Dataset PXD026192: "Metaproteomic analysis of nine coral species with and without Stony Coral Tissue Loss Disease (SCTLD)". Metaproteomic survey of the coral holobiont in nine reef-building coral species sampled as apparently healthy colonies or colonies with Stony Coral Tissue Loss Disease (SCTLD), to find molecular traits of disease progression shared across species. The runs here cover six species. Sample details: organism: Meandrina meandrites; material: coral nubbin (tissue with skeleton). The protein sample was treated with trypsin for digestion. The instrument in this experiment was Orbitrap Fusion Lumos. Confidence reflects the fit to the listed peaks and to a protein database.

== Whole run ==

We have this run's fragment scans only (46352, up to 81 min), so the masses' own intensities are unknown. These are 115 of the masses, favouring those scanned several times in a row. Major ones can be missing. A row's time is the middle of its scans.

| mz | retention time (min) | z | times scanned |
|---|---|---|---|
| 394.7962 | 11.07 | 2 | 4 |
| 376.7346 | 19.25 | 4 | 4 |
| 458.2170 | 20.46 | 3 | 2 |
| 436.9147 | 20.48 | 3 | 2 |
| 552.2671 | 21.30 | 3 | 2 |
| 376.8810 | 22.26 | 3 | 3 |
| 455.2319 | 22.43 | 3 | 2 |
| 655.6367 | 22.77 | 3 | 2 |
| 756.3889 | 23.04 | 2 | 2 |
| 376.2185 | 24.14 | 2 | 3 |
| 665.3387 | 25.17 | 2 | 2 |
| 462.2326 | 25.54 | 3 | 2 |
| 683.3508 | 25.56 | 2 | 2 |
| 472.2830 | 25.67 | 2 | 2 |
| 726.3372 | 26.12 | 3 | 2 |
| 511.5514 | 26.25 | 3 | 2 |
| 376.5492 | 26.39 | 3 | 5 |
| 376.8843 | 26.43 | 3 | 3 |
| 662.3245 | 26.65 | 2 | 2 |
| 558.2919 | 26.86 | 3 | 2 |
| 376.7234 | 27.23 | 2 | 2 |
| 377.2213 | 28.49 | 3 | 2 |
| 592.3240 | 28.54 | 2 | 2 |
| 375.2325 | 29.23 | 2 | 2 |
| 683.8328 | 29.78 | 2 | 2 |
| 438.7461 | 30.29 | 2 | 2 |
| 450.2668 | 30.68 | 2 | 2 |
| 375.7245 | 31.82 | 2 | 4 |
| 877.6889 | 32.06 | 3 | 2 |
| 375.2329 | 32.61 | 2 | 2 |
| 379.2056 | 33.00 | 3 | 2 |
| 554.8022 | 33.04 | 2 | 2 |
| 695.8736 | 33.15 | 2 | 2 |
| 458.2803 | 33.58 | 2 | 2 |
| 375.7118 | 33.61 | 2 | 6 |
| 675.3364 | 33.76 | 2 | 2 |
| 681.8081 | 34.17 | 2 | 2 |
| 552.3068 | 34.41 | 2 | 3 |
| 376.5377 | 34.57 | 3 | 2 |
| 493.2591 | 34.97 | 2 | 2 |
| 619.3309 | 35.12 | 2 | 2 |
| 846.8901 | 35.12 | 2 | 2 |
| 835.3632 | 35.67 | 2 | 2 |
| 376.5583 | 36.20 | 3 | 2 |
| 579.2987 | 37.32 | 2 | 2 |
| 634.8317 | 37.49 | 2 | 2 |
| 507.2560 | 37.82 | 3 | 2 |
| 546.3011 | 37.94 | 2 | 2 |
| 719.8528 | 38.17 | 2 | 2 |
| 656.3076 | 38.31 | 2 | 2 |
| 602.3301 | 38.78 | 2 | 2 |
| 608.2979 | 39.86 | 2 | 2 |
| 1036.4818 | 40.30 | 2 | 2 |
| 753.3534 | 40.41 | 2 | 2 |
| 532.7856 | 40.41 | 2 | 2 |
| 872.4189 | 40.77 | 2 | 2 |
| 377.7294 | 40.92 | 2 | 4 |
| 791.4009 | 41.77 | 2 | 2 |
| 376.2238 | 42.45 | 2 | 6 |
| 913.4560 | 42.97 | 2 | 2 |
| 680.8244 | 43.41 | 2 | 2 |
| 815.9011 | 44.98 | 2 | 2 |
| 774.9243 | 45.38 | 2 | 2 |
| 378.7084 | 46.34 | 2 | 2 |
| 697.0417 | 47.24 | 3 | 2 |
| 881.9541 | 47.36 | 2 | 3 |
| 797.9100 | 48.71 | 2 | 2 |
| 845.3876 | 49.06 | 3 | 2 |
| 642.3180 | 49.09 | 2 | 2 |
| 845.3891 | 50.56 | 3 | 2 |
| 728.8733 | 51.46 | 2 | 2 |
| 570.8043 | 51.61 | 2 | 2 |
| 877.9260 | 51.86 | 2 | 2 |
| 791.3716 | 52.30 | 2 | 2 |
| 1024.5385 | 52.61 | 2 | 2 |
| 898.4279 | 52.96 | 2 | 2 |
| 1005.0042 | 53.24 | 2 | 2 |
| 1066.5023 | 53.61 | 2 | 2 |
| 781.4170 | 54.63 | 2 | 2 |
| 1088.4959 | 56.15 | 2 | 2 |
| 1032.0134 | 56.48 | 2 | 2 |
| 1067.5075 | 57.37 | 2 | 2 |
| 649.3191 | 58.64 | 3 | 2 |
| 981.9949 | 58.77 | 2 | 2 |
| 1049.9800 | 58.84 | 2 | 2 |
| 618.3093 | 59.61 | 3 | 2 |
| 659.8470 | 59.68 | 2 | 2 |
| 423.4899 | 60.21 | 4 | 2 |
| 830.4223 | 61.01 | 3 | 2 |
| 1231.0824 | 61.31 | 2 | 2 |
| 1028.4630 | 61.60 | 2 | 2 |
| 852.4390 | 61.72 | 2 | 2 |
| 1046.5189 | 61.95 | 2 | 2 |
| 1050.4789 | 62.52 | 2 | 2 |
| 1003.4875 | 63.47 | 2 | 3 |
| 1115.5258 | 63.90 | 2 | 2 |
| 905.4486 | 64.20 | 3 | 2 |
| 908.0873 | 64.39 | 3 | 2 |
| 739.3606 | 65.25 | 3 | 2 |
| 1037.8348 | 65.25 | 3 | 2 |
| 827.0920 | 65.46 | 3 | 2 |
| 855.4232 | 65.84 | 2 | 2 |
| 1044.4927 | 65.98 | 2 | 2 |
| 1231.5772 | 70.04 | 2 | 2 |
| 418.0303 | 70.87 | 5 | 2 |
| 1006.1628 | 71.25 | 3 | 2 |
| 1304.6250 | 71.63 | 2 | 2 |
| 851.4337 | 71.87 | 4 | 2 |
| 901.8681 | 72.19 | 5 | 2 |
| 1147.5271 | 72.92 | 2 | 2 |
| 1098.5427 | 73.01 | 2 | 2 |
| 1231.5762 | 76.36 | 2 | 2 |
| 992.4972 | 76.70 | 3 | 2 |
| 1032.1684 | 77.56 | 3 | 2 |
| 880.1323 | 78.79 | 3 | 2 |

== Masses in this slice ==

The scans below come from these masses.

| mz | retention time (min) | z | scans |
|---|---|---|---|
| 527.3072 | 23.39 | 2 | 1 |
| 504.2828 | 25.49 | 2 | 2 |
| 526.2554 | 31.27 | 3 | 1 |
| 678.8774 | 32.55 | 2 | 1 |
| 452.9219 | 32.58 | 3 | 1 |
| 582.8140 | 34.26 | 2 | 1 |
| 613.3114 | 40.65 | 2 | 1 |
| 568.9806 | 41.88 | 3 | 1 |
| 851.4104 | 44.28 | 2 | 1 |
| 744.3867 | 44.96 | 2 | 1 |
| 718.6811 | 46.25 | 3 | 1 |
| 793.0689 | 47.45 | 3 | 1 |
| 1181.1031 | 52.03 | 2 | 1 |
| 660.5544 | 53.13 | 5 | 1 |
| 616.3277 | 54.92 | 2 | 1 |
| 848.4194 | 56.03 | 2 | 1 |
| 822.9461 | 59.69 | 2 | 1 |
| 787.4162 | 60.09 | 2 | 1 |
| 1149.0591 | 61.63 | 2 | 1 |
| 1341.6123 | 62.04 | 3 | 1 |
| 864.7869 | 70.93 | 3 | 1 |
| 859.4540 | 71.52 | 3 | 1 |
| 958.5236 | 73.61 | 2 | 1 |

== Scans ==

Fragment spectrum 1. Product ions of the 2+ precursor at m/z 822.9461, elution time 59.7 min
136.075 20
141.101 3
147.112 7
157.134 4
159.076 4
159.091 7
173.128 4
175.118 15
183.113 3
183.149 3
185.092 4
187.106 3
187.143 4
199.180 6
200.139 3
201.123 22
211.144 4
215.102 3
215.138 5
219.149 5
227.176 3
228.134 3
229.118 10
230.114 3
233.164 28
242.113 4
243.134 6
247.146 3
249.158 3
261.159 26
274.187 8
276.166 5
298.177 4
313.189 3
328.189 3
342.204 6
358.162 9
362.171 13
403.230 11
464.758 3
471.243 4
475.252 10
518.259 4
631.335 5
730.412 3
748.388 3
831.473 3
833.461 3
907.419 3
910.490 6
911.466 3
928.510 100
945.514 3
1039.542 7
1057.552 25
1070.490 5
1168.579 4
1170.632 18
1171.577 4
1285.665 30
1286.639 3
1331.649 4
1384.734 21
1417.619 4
Match: IFVDLEPTVIDEVR - confident, 99%
Peaks accounted for:
* 175.12 = y1 +R
* 274.19 = y2 +V
* 403.23 = y3 +E
* 518.26 = y4 +D
* 631.34 = y5 +I
* 730.41 = y6 +V
* 928.51 = y8 +PT
* 464.76 = y8++
* 1057.55 = y9 +E
* 1170.63 = y10 +L
* 1285.67 = y11 +D
* 1384.73 = y12 +V
* 261.16 = b2 +IF
* 475.25 = b4 +VD
* 910.49 = y8-H2O
* 1039.54 = y9-H2O
* 233.16 = a2
* 173.13 = int(TV-CO)
* 183.11 = int(TV-H2O)
* 187.11 = int(VD-CO)
* 201.12 = int(TV)
* 215.10 = int(VD)
* 215.14 = int(LE-CO)
* 219.15 = int(FV-CO)
* 229.12 = int(DL)
* 243.13 = int(LE)
* 247.15 = int(FV)
* 298.18 = int(PTV)
* 328.19 = int(VDL)
* 358.16 = int(DLE)
* 362.17 = int(FVD)

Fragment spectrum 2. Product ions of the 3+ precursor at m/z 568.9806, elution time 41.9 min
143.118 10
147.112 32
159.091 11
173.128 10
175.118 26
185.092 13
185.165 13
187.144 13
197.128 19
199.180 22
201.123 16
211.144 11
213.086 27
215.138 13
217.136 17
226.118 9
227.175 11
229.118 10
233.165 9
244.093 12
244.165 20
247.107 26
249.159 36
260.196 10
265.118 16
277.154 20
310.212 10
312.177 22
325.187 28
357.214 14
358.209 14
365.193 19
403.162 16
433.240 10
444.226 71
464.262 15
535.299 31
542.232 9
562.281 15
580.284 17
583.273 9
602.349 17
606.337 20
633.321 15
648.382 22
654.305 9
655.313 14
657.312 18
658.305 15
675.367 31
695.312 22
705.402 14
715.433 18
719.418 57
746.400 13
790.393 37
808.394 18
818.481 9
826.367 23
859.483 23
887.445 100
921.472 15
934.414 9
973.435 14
Match: LNHVAIAVPDLEQASK - confident, 99%
Peaks accounted for:
* 147.11 = y1 +K
* 433.24 = y4 +QAS
* 562.28 = y5 +E
* 675.37 = y6 +L
* 790.39 = y7 +D
* 887.45 = y8 +P
* 444.23 = y8++
* 365.19 = b3 +LNH
* 464.26 = b4 +V
* 535.30 = b5 +A
* 648.38 = b6 +I
* 719.42 = b7 +A
* 818.48 = b8 +V
* 583.27 = int(PDLEQ)
* 654.31 = int(PDLEQA)

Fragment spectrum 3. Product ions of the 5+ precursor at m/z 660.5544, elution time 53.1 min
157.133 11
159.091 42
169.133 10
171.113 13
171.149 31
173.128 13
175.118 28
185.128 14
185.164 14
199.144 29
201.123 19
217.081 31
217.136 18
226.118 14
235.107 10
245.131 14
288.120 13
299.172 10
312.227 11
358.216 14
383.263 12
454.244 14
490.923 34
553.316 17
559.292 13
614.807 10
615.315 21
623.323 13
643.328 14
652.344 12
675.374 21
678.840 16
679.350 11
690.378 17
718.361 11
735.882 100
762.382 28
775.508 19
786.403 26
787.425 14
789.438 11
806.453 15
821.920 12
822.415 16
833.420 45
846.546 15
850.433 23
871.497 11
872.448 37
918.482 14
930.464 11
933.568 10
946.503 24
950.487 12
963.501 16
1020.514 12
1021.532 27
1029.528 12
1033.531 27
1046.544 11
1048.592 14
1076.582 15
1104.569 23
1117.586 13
Match: VVIAYEPVWAIGTGVTATPQQAQEVHHQLR - confident, 99%
Peaks accounted for:
* 175.12 = y1 +R
* 553.32 = y4 +HQL
* 690.38 = y5 +H
* 789.44 = y6 +V
* 918.48 = y7 +E
* 1046.54 = y8 +Q
* 1117.59 = y9 +A
* 559.29 = y9++
* 623.32 = y10++ +Q
* 735.88 = y12++ +PQ
* 490.92 = y12+++
* 786.40 = y13++ +T
* 821.92 = y14++ +A
* 872.45 = y15++ +T
* 950.49 = y17++ +GV
* 1029.53 = y19++ +GT
* 199.14 = b2 +VV
* 312.23 = b3 +I
* 383.26 = b4 +A
* 675.37 = b6 +YE
* 871.50 = b8 +PV
* 614.81 = y10-NH3++
* 678.84 = y11-NH3++
* 1020.51 = y19-H2O++
* 171.15 = a2
* 157.13 = int(IA-CO)
* 171.11 = int(IG)
* 173.13 = int(VT-CO)
* 185.13 = int(IA)
* 201.12 = int(VT)
* 226.12 = int(PQ)
* 235.11 = int(AY)
* 454.24 = int(PVWA)
* 159.09 = imm. W
* 822.42 = y14++ isotope

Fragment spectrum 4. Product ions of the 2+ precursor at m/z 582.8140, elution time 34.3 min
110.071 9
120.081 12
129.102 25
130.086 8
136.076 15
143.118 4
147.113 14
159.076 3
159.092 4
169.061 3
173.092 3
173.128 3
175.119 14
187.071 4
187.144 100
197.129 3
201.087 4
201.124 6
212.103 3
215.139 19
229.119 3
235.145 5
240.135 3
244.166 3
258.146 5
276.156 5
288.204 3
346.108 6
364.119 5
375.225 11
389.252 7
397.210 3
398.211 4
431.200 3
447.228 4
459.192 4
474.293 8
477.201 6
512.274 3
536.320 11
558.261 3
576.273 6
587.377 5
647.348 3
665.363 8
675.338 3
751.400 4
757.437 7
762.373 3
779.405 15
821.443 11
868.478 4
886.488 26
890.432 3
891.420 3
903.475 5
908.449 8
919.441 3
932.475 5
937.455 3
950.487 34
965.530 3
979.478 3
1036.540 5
Match: TIESM(+15.99)LVVEK - confident, 99%
Peaks accounted for:
* 147.11 = y1 +K
* 276.16 = y2 +E
* 375.23 = y3 +V
* 474.29 = y4 +V
* 587.38 = y5 +L
* 821.44 = y7 +SM(+15.99)
* 950.49 = y8 +E
* 215.14 = b2 +TI
* 129.10 = y1-H2O
* 130.09 = y1-NH3
* 258.15 = y2-H2O
* 886.49 = y8-CH4SO
* 932.48 = y8-H2O
* 197.13 = b2-H2O
* 187.14 = a2
* 201.12 = int(VE-CO)
* 229.12 = int(VE)
* 346.11 = int(ESM(+15.99)-H2O)
* 364.12 = int(ESM(+15.99))
* 447.23 = int(SM(+15.99)LV)
* 477.20 = int(IESM(+15.99))

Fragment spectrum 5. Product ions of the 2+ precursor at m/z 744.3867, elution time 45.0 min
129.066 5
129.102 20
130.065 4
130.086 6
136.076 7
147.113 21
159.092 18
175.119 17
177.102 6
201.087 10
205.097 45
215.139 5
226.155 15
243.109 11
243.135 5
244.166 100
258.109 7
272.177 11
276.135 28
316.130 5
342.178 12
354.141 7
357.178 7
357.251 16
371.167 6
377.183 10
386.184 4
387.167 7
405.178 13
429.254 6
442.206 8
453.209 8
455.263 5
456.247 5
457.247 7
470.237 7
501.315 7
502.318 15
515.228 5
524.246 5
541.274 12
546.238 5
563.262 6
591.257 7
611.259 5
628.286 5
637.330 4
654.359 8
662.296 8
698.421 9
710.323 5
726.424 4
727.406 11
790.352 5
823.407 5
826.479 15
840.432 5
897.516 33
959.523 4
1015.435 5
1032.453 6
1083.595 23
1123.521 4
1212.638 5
Match: FGAEWAQNQVIPK - confident, 99%
Peaks accounted for:
* 147.11 = y1 +K
* 244.17 = y2 +P
* 357.25 = y3 +I
* 698.42 = y6 +NQV
* 826.48 = y7 +Q
* 897.52 = y8 +A
* 1083.60 = y9 +W
* 1212.64 = y10 +E
* 205.10 = b2 +FG
* 276.14 = b3 +A
* 405.18 = b4 +E
* 591.26 = b5 +W
* 662.30 = b6 +A
* 790.35 = b7 +Q
* 1032.45 = b9 +NQ
* 129.10 = y1-H2O
* 130.09 = y1-NH3
* 226.16 = y2-H2O
* 387.17 = b4-H2O
* 1015.44 = b9-NH3
* 177.10 = a2
* 377.18 = a4
* 563.26 = a5
* 129.07 = int(GA)
* 201.09 = int(AE)
* 243.11 = int(QN)
* 258.11 = int(GAE)
* 316.13 = int(EW)
* 342.18 = int(NQV)
* 371.17 = int(QNQ)
* 386.18 = int(WAQ)
* 442.21 = int(AQNQ)
* 455.26 = int(NQVI)
* 470.24 = int(QNQV)
* 515.23 = int(EWAQ)
* 159.09 = imm. W

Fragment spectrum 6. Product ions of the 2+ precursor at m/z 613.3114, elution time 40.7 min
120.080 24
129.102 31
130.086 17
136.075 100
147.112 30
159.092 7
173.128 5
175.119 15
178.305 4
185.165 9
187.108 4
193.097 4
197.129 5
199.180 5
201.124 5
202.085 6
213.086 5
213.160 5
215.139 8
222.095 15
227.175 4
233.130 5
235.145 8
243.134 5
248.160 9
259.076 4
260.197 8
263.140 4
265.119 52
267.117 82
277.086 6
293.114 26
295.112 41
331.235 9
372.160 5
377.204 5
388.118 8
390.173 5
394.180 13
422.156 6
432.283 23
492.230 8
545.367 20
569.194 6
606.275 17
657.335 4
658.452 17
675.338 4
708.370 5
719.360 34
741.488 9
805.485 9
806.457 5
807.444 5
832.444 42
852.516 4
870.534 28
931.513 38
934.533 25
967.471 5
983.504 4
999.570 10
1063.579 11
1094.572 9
Match: MYVDDGITAIK - confident, 99%
Peaks accounted for:
* 147.11 = y1 +K
* 260.20 = y2 +I
* 331.24 = y3 +A
* 432.28 = y4 +T
* 545.37 = y5 +I
* 832.44 = y8 +DDG
* 931.51 = y9 +V
* 1094.57 = y10 +Y
* 295.11 = b2 +MY
* 394.18 = b3 +V
* 129.10 = y1-H2O
* 130.09 = y1-NH3
* 267.12 = a2
* 197.13 = int(IT-H2O)
* 215.14 = int(IT)
* 235.15 = int(YV-CO)
* 263.14 = int(YV)
* 136.08 = imm. Y

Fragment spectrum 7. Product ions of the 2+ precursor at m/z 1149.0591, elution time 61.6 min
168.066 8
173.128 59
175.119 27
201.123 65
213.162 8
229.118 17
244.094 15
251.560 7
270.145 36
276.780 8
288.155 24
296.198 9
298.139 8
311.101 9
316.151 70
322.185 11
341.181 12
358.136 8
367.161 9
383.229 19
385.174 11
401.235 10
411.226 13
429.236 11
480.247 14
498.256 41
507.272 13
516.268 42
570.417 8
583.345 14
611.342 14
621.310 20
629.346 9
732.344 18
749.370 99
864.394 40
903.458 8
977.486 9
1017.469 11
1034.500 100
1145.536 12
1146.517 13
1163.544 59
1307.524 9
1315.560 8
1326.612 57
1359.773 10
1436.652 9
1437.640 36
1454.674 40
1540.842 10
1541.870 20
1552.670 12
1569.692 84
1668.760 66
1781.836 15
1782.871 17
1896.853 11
Match: SLSLDIVDQYEGLN(+0.98)QNGQFR - confident, 99%
Peaks accounted for:
* 175.12 = y1 +R
* 322.19 = y2 +F
* 507.27 = y4 +GQ
* 621.31 = y5 +N
* 749.37 = y6 +Q
* 864.39 = y7 +N(+0.98)
* 977.49 = y8 +L
* 1034.50 = y9 +G
* 1163.54 = y10 +E
* 1326.61 = y11 +Y
* 1454.67 = y12 +Q
* 1569.69 = y13 +D
* 1668.76 = y14 +V
* 1781.84 = y15 +I
* 1896.85 = y16 +D
* 201.12 = b2 +SL
* 288.16 = b3 +S
* 401.24 = b4 +L
* 516.27 = b5 +D
* 629.35 = b6 +I
* 732.34 = y6-NH3
* 1017.47 = y9-NH3
* 1145.54 = y10-H2O
* 1146.52 = y10-NH3
* 1436.65 = y12-H2O
* 1437.64 = y12-NH3
* 1552.67 = y13-NH3
* 270.15 = b3-H2O
* 383.23 = b4-H2O
* 498.26 = b5-H2O
* 611.34 = b6-H2O
* 173.13 = a2
* 213.16 = int(IV)
* 229.12 = int(LD)
* 244.09 = int(DQ)
* 298.14 = int(SLD-H2O)
* 316.15 = int(SLD)
* 358.14 = int(N(+0.98)QN)
* 429.24 = int(LSLD)

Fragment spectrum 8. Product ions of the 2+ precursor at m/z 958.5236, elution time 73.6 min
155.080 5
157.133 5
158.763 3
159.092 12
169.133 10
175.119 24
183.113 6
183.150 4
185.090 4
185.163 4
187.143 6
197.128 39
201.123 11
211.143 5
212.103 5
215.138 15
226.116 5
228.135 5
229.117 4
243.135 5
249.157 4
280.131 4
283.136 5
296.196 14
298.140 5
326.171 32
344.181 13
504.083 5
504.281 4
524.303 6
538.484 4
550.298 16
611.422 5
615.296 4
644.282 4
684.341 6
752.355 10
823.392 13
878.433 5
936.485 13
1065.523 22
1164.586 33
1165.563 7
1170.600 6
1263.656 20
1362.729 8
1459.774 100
Match: LTELPVVVELASDFLDR - confident, 99%
Peaks accounted for:
* 175.12 = y1 +R
* 550.30 = y4 +FLD
* 752.36 = y6 +SD
* 823.39 = y7 +A
* 936.49 = y8 +L
* 1065.52 = y9 +E
* 1164.59 = y10 +V
* 1263.66 = y11 +V
* 1362.73 = y12 +V
* 1459.77 = y13 +P
* 215.14 = b2 +LT
* 344.18 = b3 +E
* 197.13 = b2-H2O
* 326.17 = b3-H2O
* 187.14 = a2
* 183.15 = int(LP-CO)
* 201.12 = int(VE-CO)
* 211.14 = int(LP)
* 229.12 = int(VE)
* 243.14 = int(EL)
* 296.20 = int(PVV)

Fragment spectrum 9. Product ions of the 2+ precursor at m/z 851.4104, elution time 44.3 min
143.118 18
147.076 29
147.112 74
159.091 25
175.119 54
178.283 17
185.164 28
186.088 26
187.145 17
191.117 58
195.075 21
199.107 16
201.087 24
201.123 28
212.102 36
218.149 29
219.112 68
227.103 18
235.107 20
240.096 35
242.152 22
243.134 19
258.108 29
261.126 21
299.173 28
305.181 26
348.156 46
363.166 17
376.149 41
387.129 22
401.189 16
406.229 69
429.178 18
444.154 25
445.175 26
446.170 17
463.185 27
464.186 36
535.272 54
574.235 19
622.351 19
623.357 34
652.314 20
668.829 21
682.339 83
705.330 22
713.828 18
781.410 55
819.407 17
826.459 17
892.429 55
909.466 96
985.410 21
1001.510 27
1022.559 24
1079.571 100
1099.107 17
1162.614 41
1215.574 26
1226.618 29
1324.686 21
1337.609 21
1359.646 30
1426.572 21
Match: FAEQM(+15.99)GIQVFETSAK - confident, 99%
Peaks accounted for:
* 147.11 = y1 +K
* 218.15 = y2 +A
* 305.18 = y3 +S
* 406.23 = y4 +T
* 535.27 = y5 +E
* 682.34 = y6 +F
* 781.41 = y7 +V
* 909.47 = y8 +Q
* 1022.56 = y9 +I
* 1079.57 = y10 +G
* 219.11 = b2 +FA
* 348.16 = b3 +E
* 201.12 = y2-NH3
* 1162.61 = y11-CH4SO
* 668.83 = y12-H2O++
* 191.12 = a2
* 819.41 = prec-CH4SO++
* 201.09 = int(AE)
* 240.10 = int(EQ-H2O)
* 258.11 = int(EQ)
* 299.17 = int(GIQ)

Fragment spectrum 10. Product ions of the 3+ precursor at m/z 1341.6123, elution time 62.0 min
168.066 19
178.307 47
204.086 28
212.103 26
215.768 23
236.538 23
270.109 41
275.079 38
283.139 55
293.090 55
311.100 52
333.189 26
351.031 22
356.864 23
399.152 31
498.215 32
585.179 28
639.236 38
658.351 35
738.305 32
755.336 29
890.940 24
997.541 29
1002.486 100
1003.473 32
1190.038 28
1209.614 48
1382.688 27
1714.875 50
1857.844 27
Match: unknown

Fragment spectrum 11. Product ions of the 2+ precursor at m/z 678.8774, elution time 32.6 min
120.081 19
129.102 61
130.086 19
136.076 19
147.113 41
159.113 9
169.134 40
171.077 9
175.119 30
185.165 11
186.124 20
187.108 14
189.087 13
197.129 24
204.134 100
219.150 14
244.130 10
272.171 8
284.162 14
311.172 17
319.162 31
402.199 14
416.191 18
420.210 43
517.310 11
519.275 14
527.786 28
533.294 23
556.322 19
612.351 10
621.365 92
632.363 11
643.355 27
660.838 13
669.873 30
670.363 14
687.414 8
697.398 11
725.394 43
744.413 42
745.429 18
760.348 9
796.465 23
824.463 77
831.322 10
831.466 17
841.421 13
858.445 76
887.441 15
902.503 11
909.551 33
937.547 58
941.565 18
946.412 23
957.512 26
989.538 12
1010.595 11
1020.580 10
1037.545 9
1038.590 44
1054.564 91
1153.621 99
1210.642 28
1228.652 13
Match: KDPDRLVLSADK - confident, 98%
Peaks accounted for:
* 147.11 = y1 +K
* 420.21 = y4 +SAD
* 533.29 = y5 +L
* 632.36 = y6 +V
* 1228.65 = y11
* 244.13 = b2 +KD
* 725.39 = b6
* 824.46 = b7 +V
* 937.55 = b8 +L
* 1210.64 = b11 +SAD
* 129.10 = y1-H2O
* 130.09 = y1-NH3
* 402.20 = y4-H2O
* 697.40 = a6
* 796.47 = a7
* 909.55 = a8
* 669.87 = prec-H2O++
* 670.36 = prec-NH3++

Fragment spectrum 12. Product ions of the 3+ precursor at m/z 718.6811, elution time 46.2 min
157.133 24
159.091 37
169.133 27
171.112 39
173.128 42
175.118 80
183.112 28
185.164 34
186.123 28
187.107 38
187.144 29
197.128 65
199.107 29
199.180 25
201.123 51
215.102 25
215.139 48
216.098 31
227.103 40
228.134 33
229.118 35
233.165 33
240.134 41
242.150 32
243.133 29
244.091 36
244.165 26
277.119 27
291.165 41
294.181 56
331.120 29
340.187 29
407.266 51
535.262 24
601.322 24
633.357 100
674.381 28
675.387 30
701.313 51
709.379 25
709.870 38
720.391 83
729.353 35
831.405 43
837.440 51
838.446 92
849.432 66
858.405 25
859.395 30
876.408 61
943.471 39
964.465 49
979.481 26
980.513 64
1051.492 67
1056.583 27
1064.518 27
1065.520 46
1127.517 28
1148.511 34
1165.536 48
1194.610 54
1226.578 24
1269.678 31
Match: EKFDNIELNSDESPELFK - confident, 99%
Peaks accounted for:
* 294.18 = y2 +FK
* 407.27 = y3 +L
* 633.36 = y5 +PE
* 720.39 = y6 +S
* 849.43 = y7 +E
* 964.47 = y8 +D
* 1051.49 = y9 +S
* 1165.54 = y10 +N
* 876.41 = b7
* 1148.51 = y10-NH3
* 240.13 = b2-H2O
* 729.35 = b6-H2O
* 858.41 = b7-H2O
* 340.19 = int(PEL)

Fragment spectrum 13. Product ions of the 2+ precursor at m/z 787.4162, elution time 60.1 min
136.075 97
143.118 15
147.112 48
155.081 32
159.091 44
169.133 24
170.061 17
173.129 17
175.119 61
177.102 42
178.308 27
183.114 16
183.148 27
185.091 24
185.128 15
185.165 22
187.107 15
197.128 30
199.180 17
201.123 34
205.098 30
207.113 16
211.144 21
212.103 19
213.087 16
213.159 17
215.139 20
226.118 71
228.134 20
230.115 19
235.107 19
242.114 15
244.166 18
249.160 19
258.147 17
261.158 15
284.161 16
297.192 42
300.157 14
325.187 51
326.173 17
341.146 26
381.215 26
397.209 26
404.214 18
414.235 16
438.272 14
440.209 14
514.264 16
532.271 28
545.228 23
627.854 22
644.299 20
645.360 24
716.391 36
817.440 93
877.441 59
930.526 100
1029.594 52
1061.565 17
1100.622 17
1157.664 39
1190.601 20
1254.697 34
Match: GFDPGAVLTAIQQEK - confident, 99%
Peaks accounted for:
* 147.11 = y1 +K
* 404.21 = y3 +QE
* 532.27 = y4 +Q
* 645.36 = y5 +I
* 716.39 = y6 +A
* 817.44 = y7 +T
* 930.53 = y8 +L
* 1029.59 = y9 +V
* 1100.62 = y10 +A
* 1157.66 = y11 +G
* 1254.70 = y12 +P
* 627.85 = y12++
* 205.10 = b2 +GF
* 545.23 = b6
* 644.30 = b7 +V
* 258.15 = y2-H2O
* 514.26 = y4-H2O
* 177.10 = a2
* 226.12 = int(PGA)
* 228.13 = int(GAV)
* 325.19 = int(PGAV)
* 341.15 = int(DPGA)
* 414.24 = int(TAIQ)
* 438.27 = int(PGAVL)

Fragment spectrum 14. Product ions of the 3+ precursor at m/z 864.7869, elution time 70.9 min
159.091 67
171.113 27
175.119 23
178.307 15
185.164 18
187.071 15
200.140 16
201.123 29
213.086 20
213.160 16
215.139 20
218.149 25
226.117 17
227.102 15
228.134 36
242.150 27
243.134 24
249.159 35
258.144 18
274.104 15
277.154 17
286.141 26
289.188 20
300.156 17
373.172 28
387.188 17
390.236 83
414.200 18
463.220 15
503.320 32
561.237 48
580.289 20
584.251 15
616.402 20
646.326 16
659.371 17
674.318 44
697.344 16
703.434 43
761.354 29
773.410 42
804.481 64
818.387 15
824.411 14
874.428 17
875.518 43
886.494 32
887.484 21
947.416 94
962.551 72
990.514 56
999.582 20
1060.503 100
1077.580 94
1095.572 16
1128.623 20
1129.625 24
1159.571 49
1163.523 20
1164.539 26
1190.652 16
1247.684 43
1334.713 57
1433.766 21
Match: ADVQM(+15.99)ISGELVVSGLDSATSLITAAK - confident, 99%
Peaks accounted for:
* 218.15 = y2 +AK
* 289.19 = y3 +A
* 390.24 = y4 +T
* 503.32 = y5 +I
* 616.40 = y6 +L
* 703.43 = y7 +S
* 804.48 = y8 +T
* 875.52 = y9 +A
* 962.55 = y10 +S
* 1077.58 = y11 +D
* 1190.65 = y12 +L
* 1247.68 = y13 +G
* 1334.71 = y14 +S
* 1433.77 = y15 +V
* 187.07 = b2 +AD
* 286.14 = b3 +V
* 414.20 = b4 +Q
* 561.24 = b5 +M(+15.99)
* 674.32 = b6 +I
* 761.35 = b7 +S
* 818.39 = b8 +G
* 947.42 = b9 +E
* 1060.50 = b10 +L
* 1159.57 = b11 +V
* 200.14 = y2-H2O
* 201.12 = y2-NH3
* 1095.57 = b11-CH4SO
* 258.14 = a3
* 646.33 = a6
* 171.11 = int(GL)
* 185.16 = int(LV-CO)
* 213.16 = int(LV)
* 215.14 = int(IT)
* 228.13 = int(VQ)
* 243.13 = int(EL)
* 274.10 = int(SGE)
* 300.16 = int(GEL)
* 373.17 = int(SGLD)
* 387.19 = int(ISGE)

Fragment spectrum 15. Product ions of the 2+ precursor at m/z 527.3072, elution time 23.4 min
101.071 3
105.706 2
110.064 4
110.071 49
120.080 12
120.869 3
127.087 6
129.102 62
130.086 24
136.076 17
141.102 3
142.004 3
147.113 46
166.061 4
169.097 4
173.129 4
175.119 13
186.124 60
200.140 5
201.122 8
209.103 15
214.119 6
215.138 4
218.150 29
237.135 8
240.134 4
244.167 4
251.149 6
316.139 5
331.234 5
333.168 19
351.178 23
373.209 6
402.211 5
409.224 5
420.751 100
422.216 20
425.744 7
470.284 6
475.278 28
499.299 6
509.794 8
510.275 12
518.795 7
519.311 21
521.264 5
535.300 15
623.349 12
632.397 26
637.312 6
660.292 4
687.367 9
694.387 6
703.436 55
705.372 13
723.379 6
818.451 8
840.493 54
Match: NVHAISTLAK - confident, 99%
Peaks accounted for:
* 147.11 = y1 +K
* 218.15 = y2 +A
* 331.23 = y3 +L
* 519.31 = y5 +ST
* 632.40 = y6 +I
* 703.44 = y7 +A
* 840.49 = y8 +H
* 420.75 = y8++
* 470.28 = y9++ +V
* 214.12 = b2 +NV
* 351.18 = b3 +H
* 422.22 = b4 +A
* 535.30 = b5 +I
* 723.38 = b7 +ST
* 129.10 = y1-H2O
* 130.09 = y1-NH3
* 200.14 = y2-H2O
* 201.12 = y2-NH3
* 333.17 = b3-H2O
* 705.37 = b7-H2O
* 818.45 = b8-H2O
* 186.12 = a2
* 518.80 = prec-NH3++
* 209.10 = int(HA)
* 215.14 = int(TL)
* 237.14 = int(VH)
* 373.21 = int(AIST)
* 110.07 = imm. H

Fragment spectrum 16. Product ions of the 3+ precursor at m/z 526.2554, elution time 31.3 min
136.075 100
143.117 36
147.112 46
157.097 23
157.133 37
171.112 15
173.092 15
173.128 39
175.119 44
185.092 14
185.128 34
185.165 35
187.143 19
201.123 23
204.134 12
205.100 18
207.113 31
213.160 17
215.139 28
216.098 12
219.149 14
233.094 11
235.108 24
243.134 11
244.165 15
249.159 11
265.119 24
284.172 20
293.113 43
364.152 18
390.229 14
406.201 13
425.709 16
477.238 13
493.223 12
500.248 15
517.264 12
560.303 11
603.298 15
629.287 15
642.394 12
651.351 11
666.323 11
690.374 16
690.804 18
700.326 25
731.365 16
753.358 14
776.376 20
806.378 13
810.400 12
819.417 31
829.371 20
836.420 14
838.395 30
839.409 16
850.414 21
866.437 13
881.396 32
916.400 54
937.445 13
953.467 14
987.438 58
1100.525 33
Match: IAYEIASEAESEHK - confident, 99%
Peaks accounted for:
* 147.11 = y1 +K
* 284.17 = y2 +H
* 207.11 = y3++ +E
* 500.25 = y4 +S
* 629.29 = y5 +E
* 700.33 = y6 +A
* 829.37 = y7 +E
* 916.40 = y8 +S
* 987.44 = y9 +A
* 1100.53 = y10 +I
* 185.13 = b2 +IA
* 477.24 = b4 +YE
* 157.13 = a2
* 364.15 = int(AYE)
* 136.08 = imm. Y

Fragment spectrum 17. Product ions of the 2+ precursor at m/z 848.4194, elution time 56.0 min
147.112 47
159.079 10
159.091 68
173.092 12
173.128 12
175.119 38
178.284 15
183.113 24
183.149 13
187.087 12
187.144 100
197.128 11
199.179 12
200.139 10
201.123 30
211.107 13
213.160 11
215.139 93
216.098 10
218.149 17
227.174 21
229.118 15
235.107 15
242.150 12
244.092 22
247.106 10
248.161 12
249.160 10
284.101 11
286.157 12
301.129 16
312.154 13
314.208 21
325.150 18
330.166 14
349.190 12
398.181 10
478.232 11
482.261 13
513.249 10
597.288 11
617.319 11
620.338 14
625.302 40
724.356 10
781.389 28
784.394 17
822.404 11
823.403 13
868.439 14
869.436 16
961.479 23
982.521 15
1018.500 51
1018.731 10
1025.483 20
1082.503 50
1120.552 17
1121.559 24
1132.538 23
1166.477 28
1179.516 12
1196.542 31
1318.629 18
Match: TIVWNGPM(+15.99)GVFEMAK - confident, 99%
Peaks accounted for:
* 147.11 = y1 +K
* 218.15 = y2 +A
* 349.19 = y3 +M
* 478.23 = y4 +E
* 625.30 = y5 +F
* 781.39 = y7 +GV
* 1025.48 = y9 +PM(+15.99)
* 513.25 = y9++
* 1082.50 = y10 +G
* 1196.54 = y11 +N
* 215.14 = b2 +TI
* 314.21 = b3 +V
* 200.14 = y2-H2O
* 201.12 = y2-NH3
* 961.48 = y9-CH4SO
* 1018.50 = y10-CH4SO
* 1132.54 = y11-CH4SO
* 1179.52 = y11-NH3
* 1318.63 = y12-CH4SO
* 197.13 = b2-H2O
* 187.14 = a2
* 213.16 = int(IV)
* 286.16 = int(VW)
* 301.13 = int(WN)
* 159.09 = imm. W

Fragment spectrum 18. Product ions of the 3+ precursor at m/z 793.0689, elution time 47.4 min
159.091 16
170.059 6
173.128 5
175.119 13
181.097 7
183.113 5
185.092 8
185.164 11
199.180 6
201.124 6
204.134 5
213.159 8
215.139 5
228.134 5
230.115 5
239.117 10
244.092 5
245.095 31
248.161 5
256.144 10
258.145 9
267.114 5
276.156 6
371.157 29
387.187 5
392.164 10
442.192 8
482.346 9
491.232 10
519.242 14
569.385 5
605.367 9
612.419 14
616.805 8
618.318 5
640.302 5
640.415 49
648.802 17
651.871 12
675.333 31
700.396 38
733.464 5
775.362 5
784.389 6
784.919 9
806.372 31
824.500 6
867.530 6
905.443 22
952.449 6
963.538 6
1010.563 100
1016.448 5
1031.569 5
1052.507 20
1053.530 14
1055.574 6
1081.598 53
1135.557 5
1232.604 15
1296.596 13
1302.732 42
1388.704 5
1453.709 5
Match: unknown

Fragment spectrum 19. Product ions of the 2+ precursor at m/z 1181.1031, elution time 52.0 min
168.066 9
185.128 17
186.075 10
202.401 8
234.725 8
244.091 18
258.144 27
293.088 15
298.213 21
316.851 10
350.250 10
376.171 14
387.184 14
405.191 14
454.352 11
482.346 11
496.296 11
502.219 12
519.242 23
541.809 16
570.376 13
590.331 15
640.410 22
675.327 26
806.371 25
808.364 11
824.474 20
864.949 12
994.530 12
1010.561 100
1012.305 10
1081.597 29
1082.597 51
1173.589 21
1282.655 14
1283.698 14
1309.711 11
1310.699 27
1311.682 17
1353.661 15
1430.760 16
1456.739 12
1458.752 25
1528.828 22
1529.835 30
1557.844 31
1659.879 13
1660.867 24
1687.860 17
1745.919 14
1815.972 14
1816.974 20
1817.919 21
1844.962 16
Match: RVIISAPSADAPMFVMGVNED(+14.02)K - unlikely, 30% or RVIISAPSADAPMFVMGVNE(+14.02)DK - unlikely, 5%
The site of the modification is ambiguous.
Fragments explained for the leading candidate:
* 405.19 = y3 +ED(+14.02)K
* 519.24 = y4 +N
* 675.33 = y6 +GV
* 806.37 = y7 +M
* 482.35 = b4
* 640.41 = b6 +SA
* 1010.56 = b10
* 1081.60 = b11 +A
* 1309.71 = b13 +PM
* 1456.74 = b14 +F
* 258.14 = y2-H2O
* 387.18 = y3-H2O
* 502.22 = y4-NH3
* 454.35 = a4
* 376.17 = int(PMF)

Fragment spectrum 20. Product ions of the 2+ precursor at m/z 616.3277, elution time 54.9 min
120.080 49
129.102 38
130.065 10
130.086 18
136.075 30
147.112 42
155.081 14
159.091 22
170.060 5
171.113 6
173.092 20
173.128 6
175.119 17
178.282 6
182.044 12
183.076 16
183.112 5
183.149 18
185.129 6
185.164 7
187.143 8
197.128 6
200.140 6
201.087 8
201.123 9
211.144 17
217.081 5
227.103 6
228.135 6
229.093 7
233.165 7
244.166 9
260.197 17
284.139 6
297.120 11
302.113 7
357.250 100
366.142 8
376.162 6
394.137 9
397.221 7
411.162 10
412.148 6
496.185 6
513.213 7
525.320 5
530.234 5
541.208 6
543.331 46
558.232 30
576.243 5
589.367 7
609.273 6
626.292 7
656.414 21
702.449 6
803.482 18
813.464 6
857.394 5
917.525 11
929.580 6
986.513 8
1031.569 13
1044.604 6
Match: EANNFLWPLK - confident, 99%
Peaks accounted for:
* 147.11 = y1 +K
* 260.20 = y2 +L
* 357.25 = y3 +P
* 543.33 = y4 +W
* 656.41 = y5 +L
* 803.48 = y6 +F
* 917.53 = y7 +N
* 1031.57 = y8 +N
* 201.09 = b2 +EA
* 576.24 = b5 +NNF
* 129.10 = y1-H2O
* 130.09 = y1-NH3
* 525.32 = y4-H2O
* 183.08 = b2-H2O
* 297.12 = b3-H2O
* 411.16 = b4-H2O
* 412.15 = b4-NH3
* 558.23 = b5-H2O
* 857.39 = b7-H2O
* 173.09 = a2
* 183.15 = int(PL-CO)
* 211.14 = int(PL)
* 229.09 = int(NN)
* 284.14 = int(WP)
* 376.16 = int(NNF)
* 397.22 = int(LWP)
* 120.08 = imm. F
* 159.09 = imm. W

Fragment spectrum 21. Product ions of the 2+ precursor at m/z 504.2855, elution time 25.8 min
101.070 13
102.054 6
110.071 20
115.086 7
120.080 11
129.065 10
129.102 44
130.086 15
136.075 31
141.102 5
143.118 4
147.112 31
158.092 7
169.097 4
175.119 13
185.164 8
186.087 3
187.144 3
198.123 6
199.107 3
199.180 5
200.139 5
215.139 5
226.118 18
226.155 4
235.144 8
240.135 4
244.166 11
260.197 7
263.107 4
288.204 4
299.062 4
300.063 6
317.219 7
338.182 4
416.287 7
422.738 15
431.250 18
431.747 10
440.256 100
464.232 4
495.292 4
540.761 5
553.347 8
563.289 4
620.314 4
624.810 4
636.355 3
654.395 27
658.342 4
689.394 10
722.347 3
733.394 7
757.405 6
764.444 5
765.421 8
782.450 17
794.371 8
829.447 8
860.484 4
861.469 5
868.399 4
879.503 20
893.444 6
Match: GAPQTHVGLK - confident, 99%
Peaks accounted for:
* 147.11 = y1 +K
* 260.20 = y2 +L
* 317.22 = y3 +G
* 416.29 = y4 +V
* 553.35 = y5 +H
* 654.40 = y6 +T
* 782.45 = y7 +Q
* 879.50 = y8 +P
* 440.26 = y8++
* 129.07 = b2 +GA
* 226.12 = b3 +P
* 861.47 = b9
* 129.10 = y1-H2O
* 130.09 = y1-NH3
* 764.44 = y7-H2O
* 765.42 = y7-NH3
* 431.25 = y8-H2O++
* 431.75 = y8-NH3++
* 101.07 = a2
* 198.12 = a3
* 141.10 = int(AP-CO)
* 169.10 = int(AP)
* 338.18 = int(THV)
* 620.31 = int(PQTHVG)
* 110.07 = imm. H

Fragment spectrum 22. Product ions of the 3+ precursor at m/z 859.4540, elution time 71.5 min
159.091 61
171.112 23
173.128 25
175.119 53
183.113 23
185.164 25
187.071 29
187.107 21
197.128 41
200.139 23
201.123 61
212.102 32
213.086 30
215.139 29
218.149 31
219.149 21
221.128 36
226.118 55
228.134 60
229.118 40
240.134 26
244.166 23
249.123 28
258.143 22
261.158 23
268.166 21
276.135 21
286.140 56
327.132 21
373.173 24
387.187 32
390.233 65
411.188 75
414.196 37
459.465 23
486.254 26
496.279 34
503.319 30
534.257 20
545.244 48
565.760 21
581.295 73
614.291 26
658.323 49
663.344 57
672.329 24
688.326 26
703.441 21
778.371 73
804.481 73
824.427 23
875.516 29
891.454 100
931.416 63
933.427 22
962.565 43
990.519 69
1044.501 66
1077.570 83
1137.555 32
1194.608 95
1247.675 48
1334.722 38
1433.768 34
Relative to scan 14, this peptide measures about 16.00 Da lighter. Recurring here: scan 14's y7, y8, y9, y10, y11, y13, y14 and y15. Moved by the same mass: that scan's b5 to 545.24, b6 to 658.32, b9 to 931.42, b10 to 1044.50.
Match: ADVQMISGELVVSGLDSATSLITAAK - confident, 99%
Peaks accounted for:
* 218.15 = y2 +AK
* 390.23 = y4 +TA
* 503.32 = y5 +I
* 703.44 = y7 +SL
* 804.48 = y8 +T
* 875.52 = y9 +A
* 962.57 = y10 +S
* 1077.57 = y11 +D
* 1247.68 = y13 +GL
* 1334.72 = y14 +S
* 1433.77 = y15 +V
* 187.07 = b2 +AD
* 286.14 = b3 +V
* 414.20 = b4 +Q
* 545.24 = b5 +M
* 658.32 = b6 +I
* 931.42 = b9 +SGE
* 1044.50 = b10 +L
* 200.14 = y2-H2O
* 201.12 = y2-NH3
* 187.11 = y4-NH3++
* 258.14 = a3
* 373.17 = int(SGLD)
* 387.19 = int(ISGE)

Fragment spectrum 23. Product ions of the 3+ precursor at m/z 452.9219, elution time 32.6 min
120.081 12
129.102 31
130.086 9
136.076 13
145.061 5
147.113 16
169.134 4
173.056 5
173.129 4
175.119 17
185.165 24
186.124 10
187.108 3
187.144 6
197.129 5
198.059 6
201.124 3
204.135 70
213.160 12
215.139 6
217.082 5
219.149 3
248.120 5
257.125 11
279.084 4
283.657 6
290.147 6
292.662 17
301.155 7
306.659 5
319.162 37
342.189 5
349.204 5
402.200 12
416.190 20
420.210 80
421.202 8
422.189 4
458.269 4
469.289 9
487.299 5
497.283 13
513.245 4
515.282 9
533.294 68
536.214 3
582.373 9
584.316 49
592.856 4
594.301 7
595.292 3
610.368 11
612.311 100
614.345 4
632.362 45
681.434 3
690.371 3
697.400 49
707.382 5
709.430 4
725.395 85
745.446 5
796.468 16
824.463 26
Same neutral mass as scan 11, in a different charge state and at about the same time. The peaks in common include scan 11's b6, b7, y1, y4, y5 and y6.
Match: KDPDRLVLSADK - likely, 75% or KDPRDLVLSADK - unlikely, 15%
The order of two neighbouring residues is in doubt.
Fragments explained for the leading candidate:
* 147.11 = y1 +K
* 420.21 = y4 +SAD
* 533.29 = y5 +L
* 632.36 = y6 +V
* 745.45 = y7 +L
* 612.31 = b5
* 306.66 = b5++
* 725.40 = b6 +L
* 824.46 = b7 +V
* 129.10 = y1-H2O
* 130.09 = y1-NH3
* 402.20 = y4-H2O
* 515.28 = y5-H2O
* 594.30 = b5-H2O
* 707.38 = b6-H2O
* 584.32 = a5
* 697.40 = a6
* 796.47 = a7
* 173.13 = int(LS-CO)
* 185.17 = int(LV-CO)
* 201.12 = int(LS)
* 213.16 = int(LV)

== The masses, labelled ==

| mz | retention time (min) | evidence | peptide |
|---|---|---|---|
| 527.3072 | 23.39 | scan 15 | NVHAISTLAK |
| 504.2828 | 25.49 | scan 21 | GAPQTHVGLK |
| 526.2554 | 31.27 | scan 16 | IAYEIASEAESEHK |
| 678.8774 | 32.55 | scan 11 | KDPDRLVLSADK |
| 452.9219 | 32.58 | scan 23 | KDPDRLVLSADK (uncertain) |
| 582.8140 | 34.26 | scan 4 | TIESM(+15.99)LVVEK |
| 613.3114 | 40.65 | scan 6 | MYVDDGITAIK |
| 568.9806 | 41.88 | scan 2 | LNHVAIAVPDLEQASK |
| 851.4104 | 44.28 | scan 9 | FAEQM(+15.99)GIQVFETSAK |
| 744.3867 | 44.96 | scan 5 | FGAEWAQNQVIPK |
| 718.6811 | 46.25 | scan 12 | EKFDNIELNSDESPELFK |
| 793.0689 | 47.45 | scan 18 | unassigned |
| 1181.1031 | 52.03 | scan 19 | RVIISAPSADAPMFVMGVNED(+14.02)K (only a guess) |
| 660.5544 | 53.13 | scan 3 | VVIAYEPVWAIGTGVTATPQQAQEVHHQLR |
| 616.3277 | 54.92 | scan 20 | EANNFLWPLK |
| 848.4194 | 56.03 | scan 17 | TIVWNGPM(+15.99)GVFEMAK |
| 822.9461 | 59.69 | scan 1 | IFVDLEPTVIDEVR |
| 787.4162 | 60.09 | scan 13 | GFDPGAVLTAIQQEK |
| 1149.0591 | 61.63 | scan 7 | SLSLDIVDQYEGLN(+0.98)QNGQFR |
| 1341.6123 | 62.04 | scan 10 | unassigned |
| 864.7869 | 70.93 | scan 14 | ADVQM(+15.99)ISGELVVSGLDSATSLITAAK |
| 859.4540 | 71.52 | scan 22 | ADVQMISGELVVSGLDSATSLITAAK |
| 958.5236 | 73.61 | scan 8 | LTELPVVVELASDFLDR |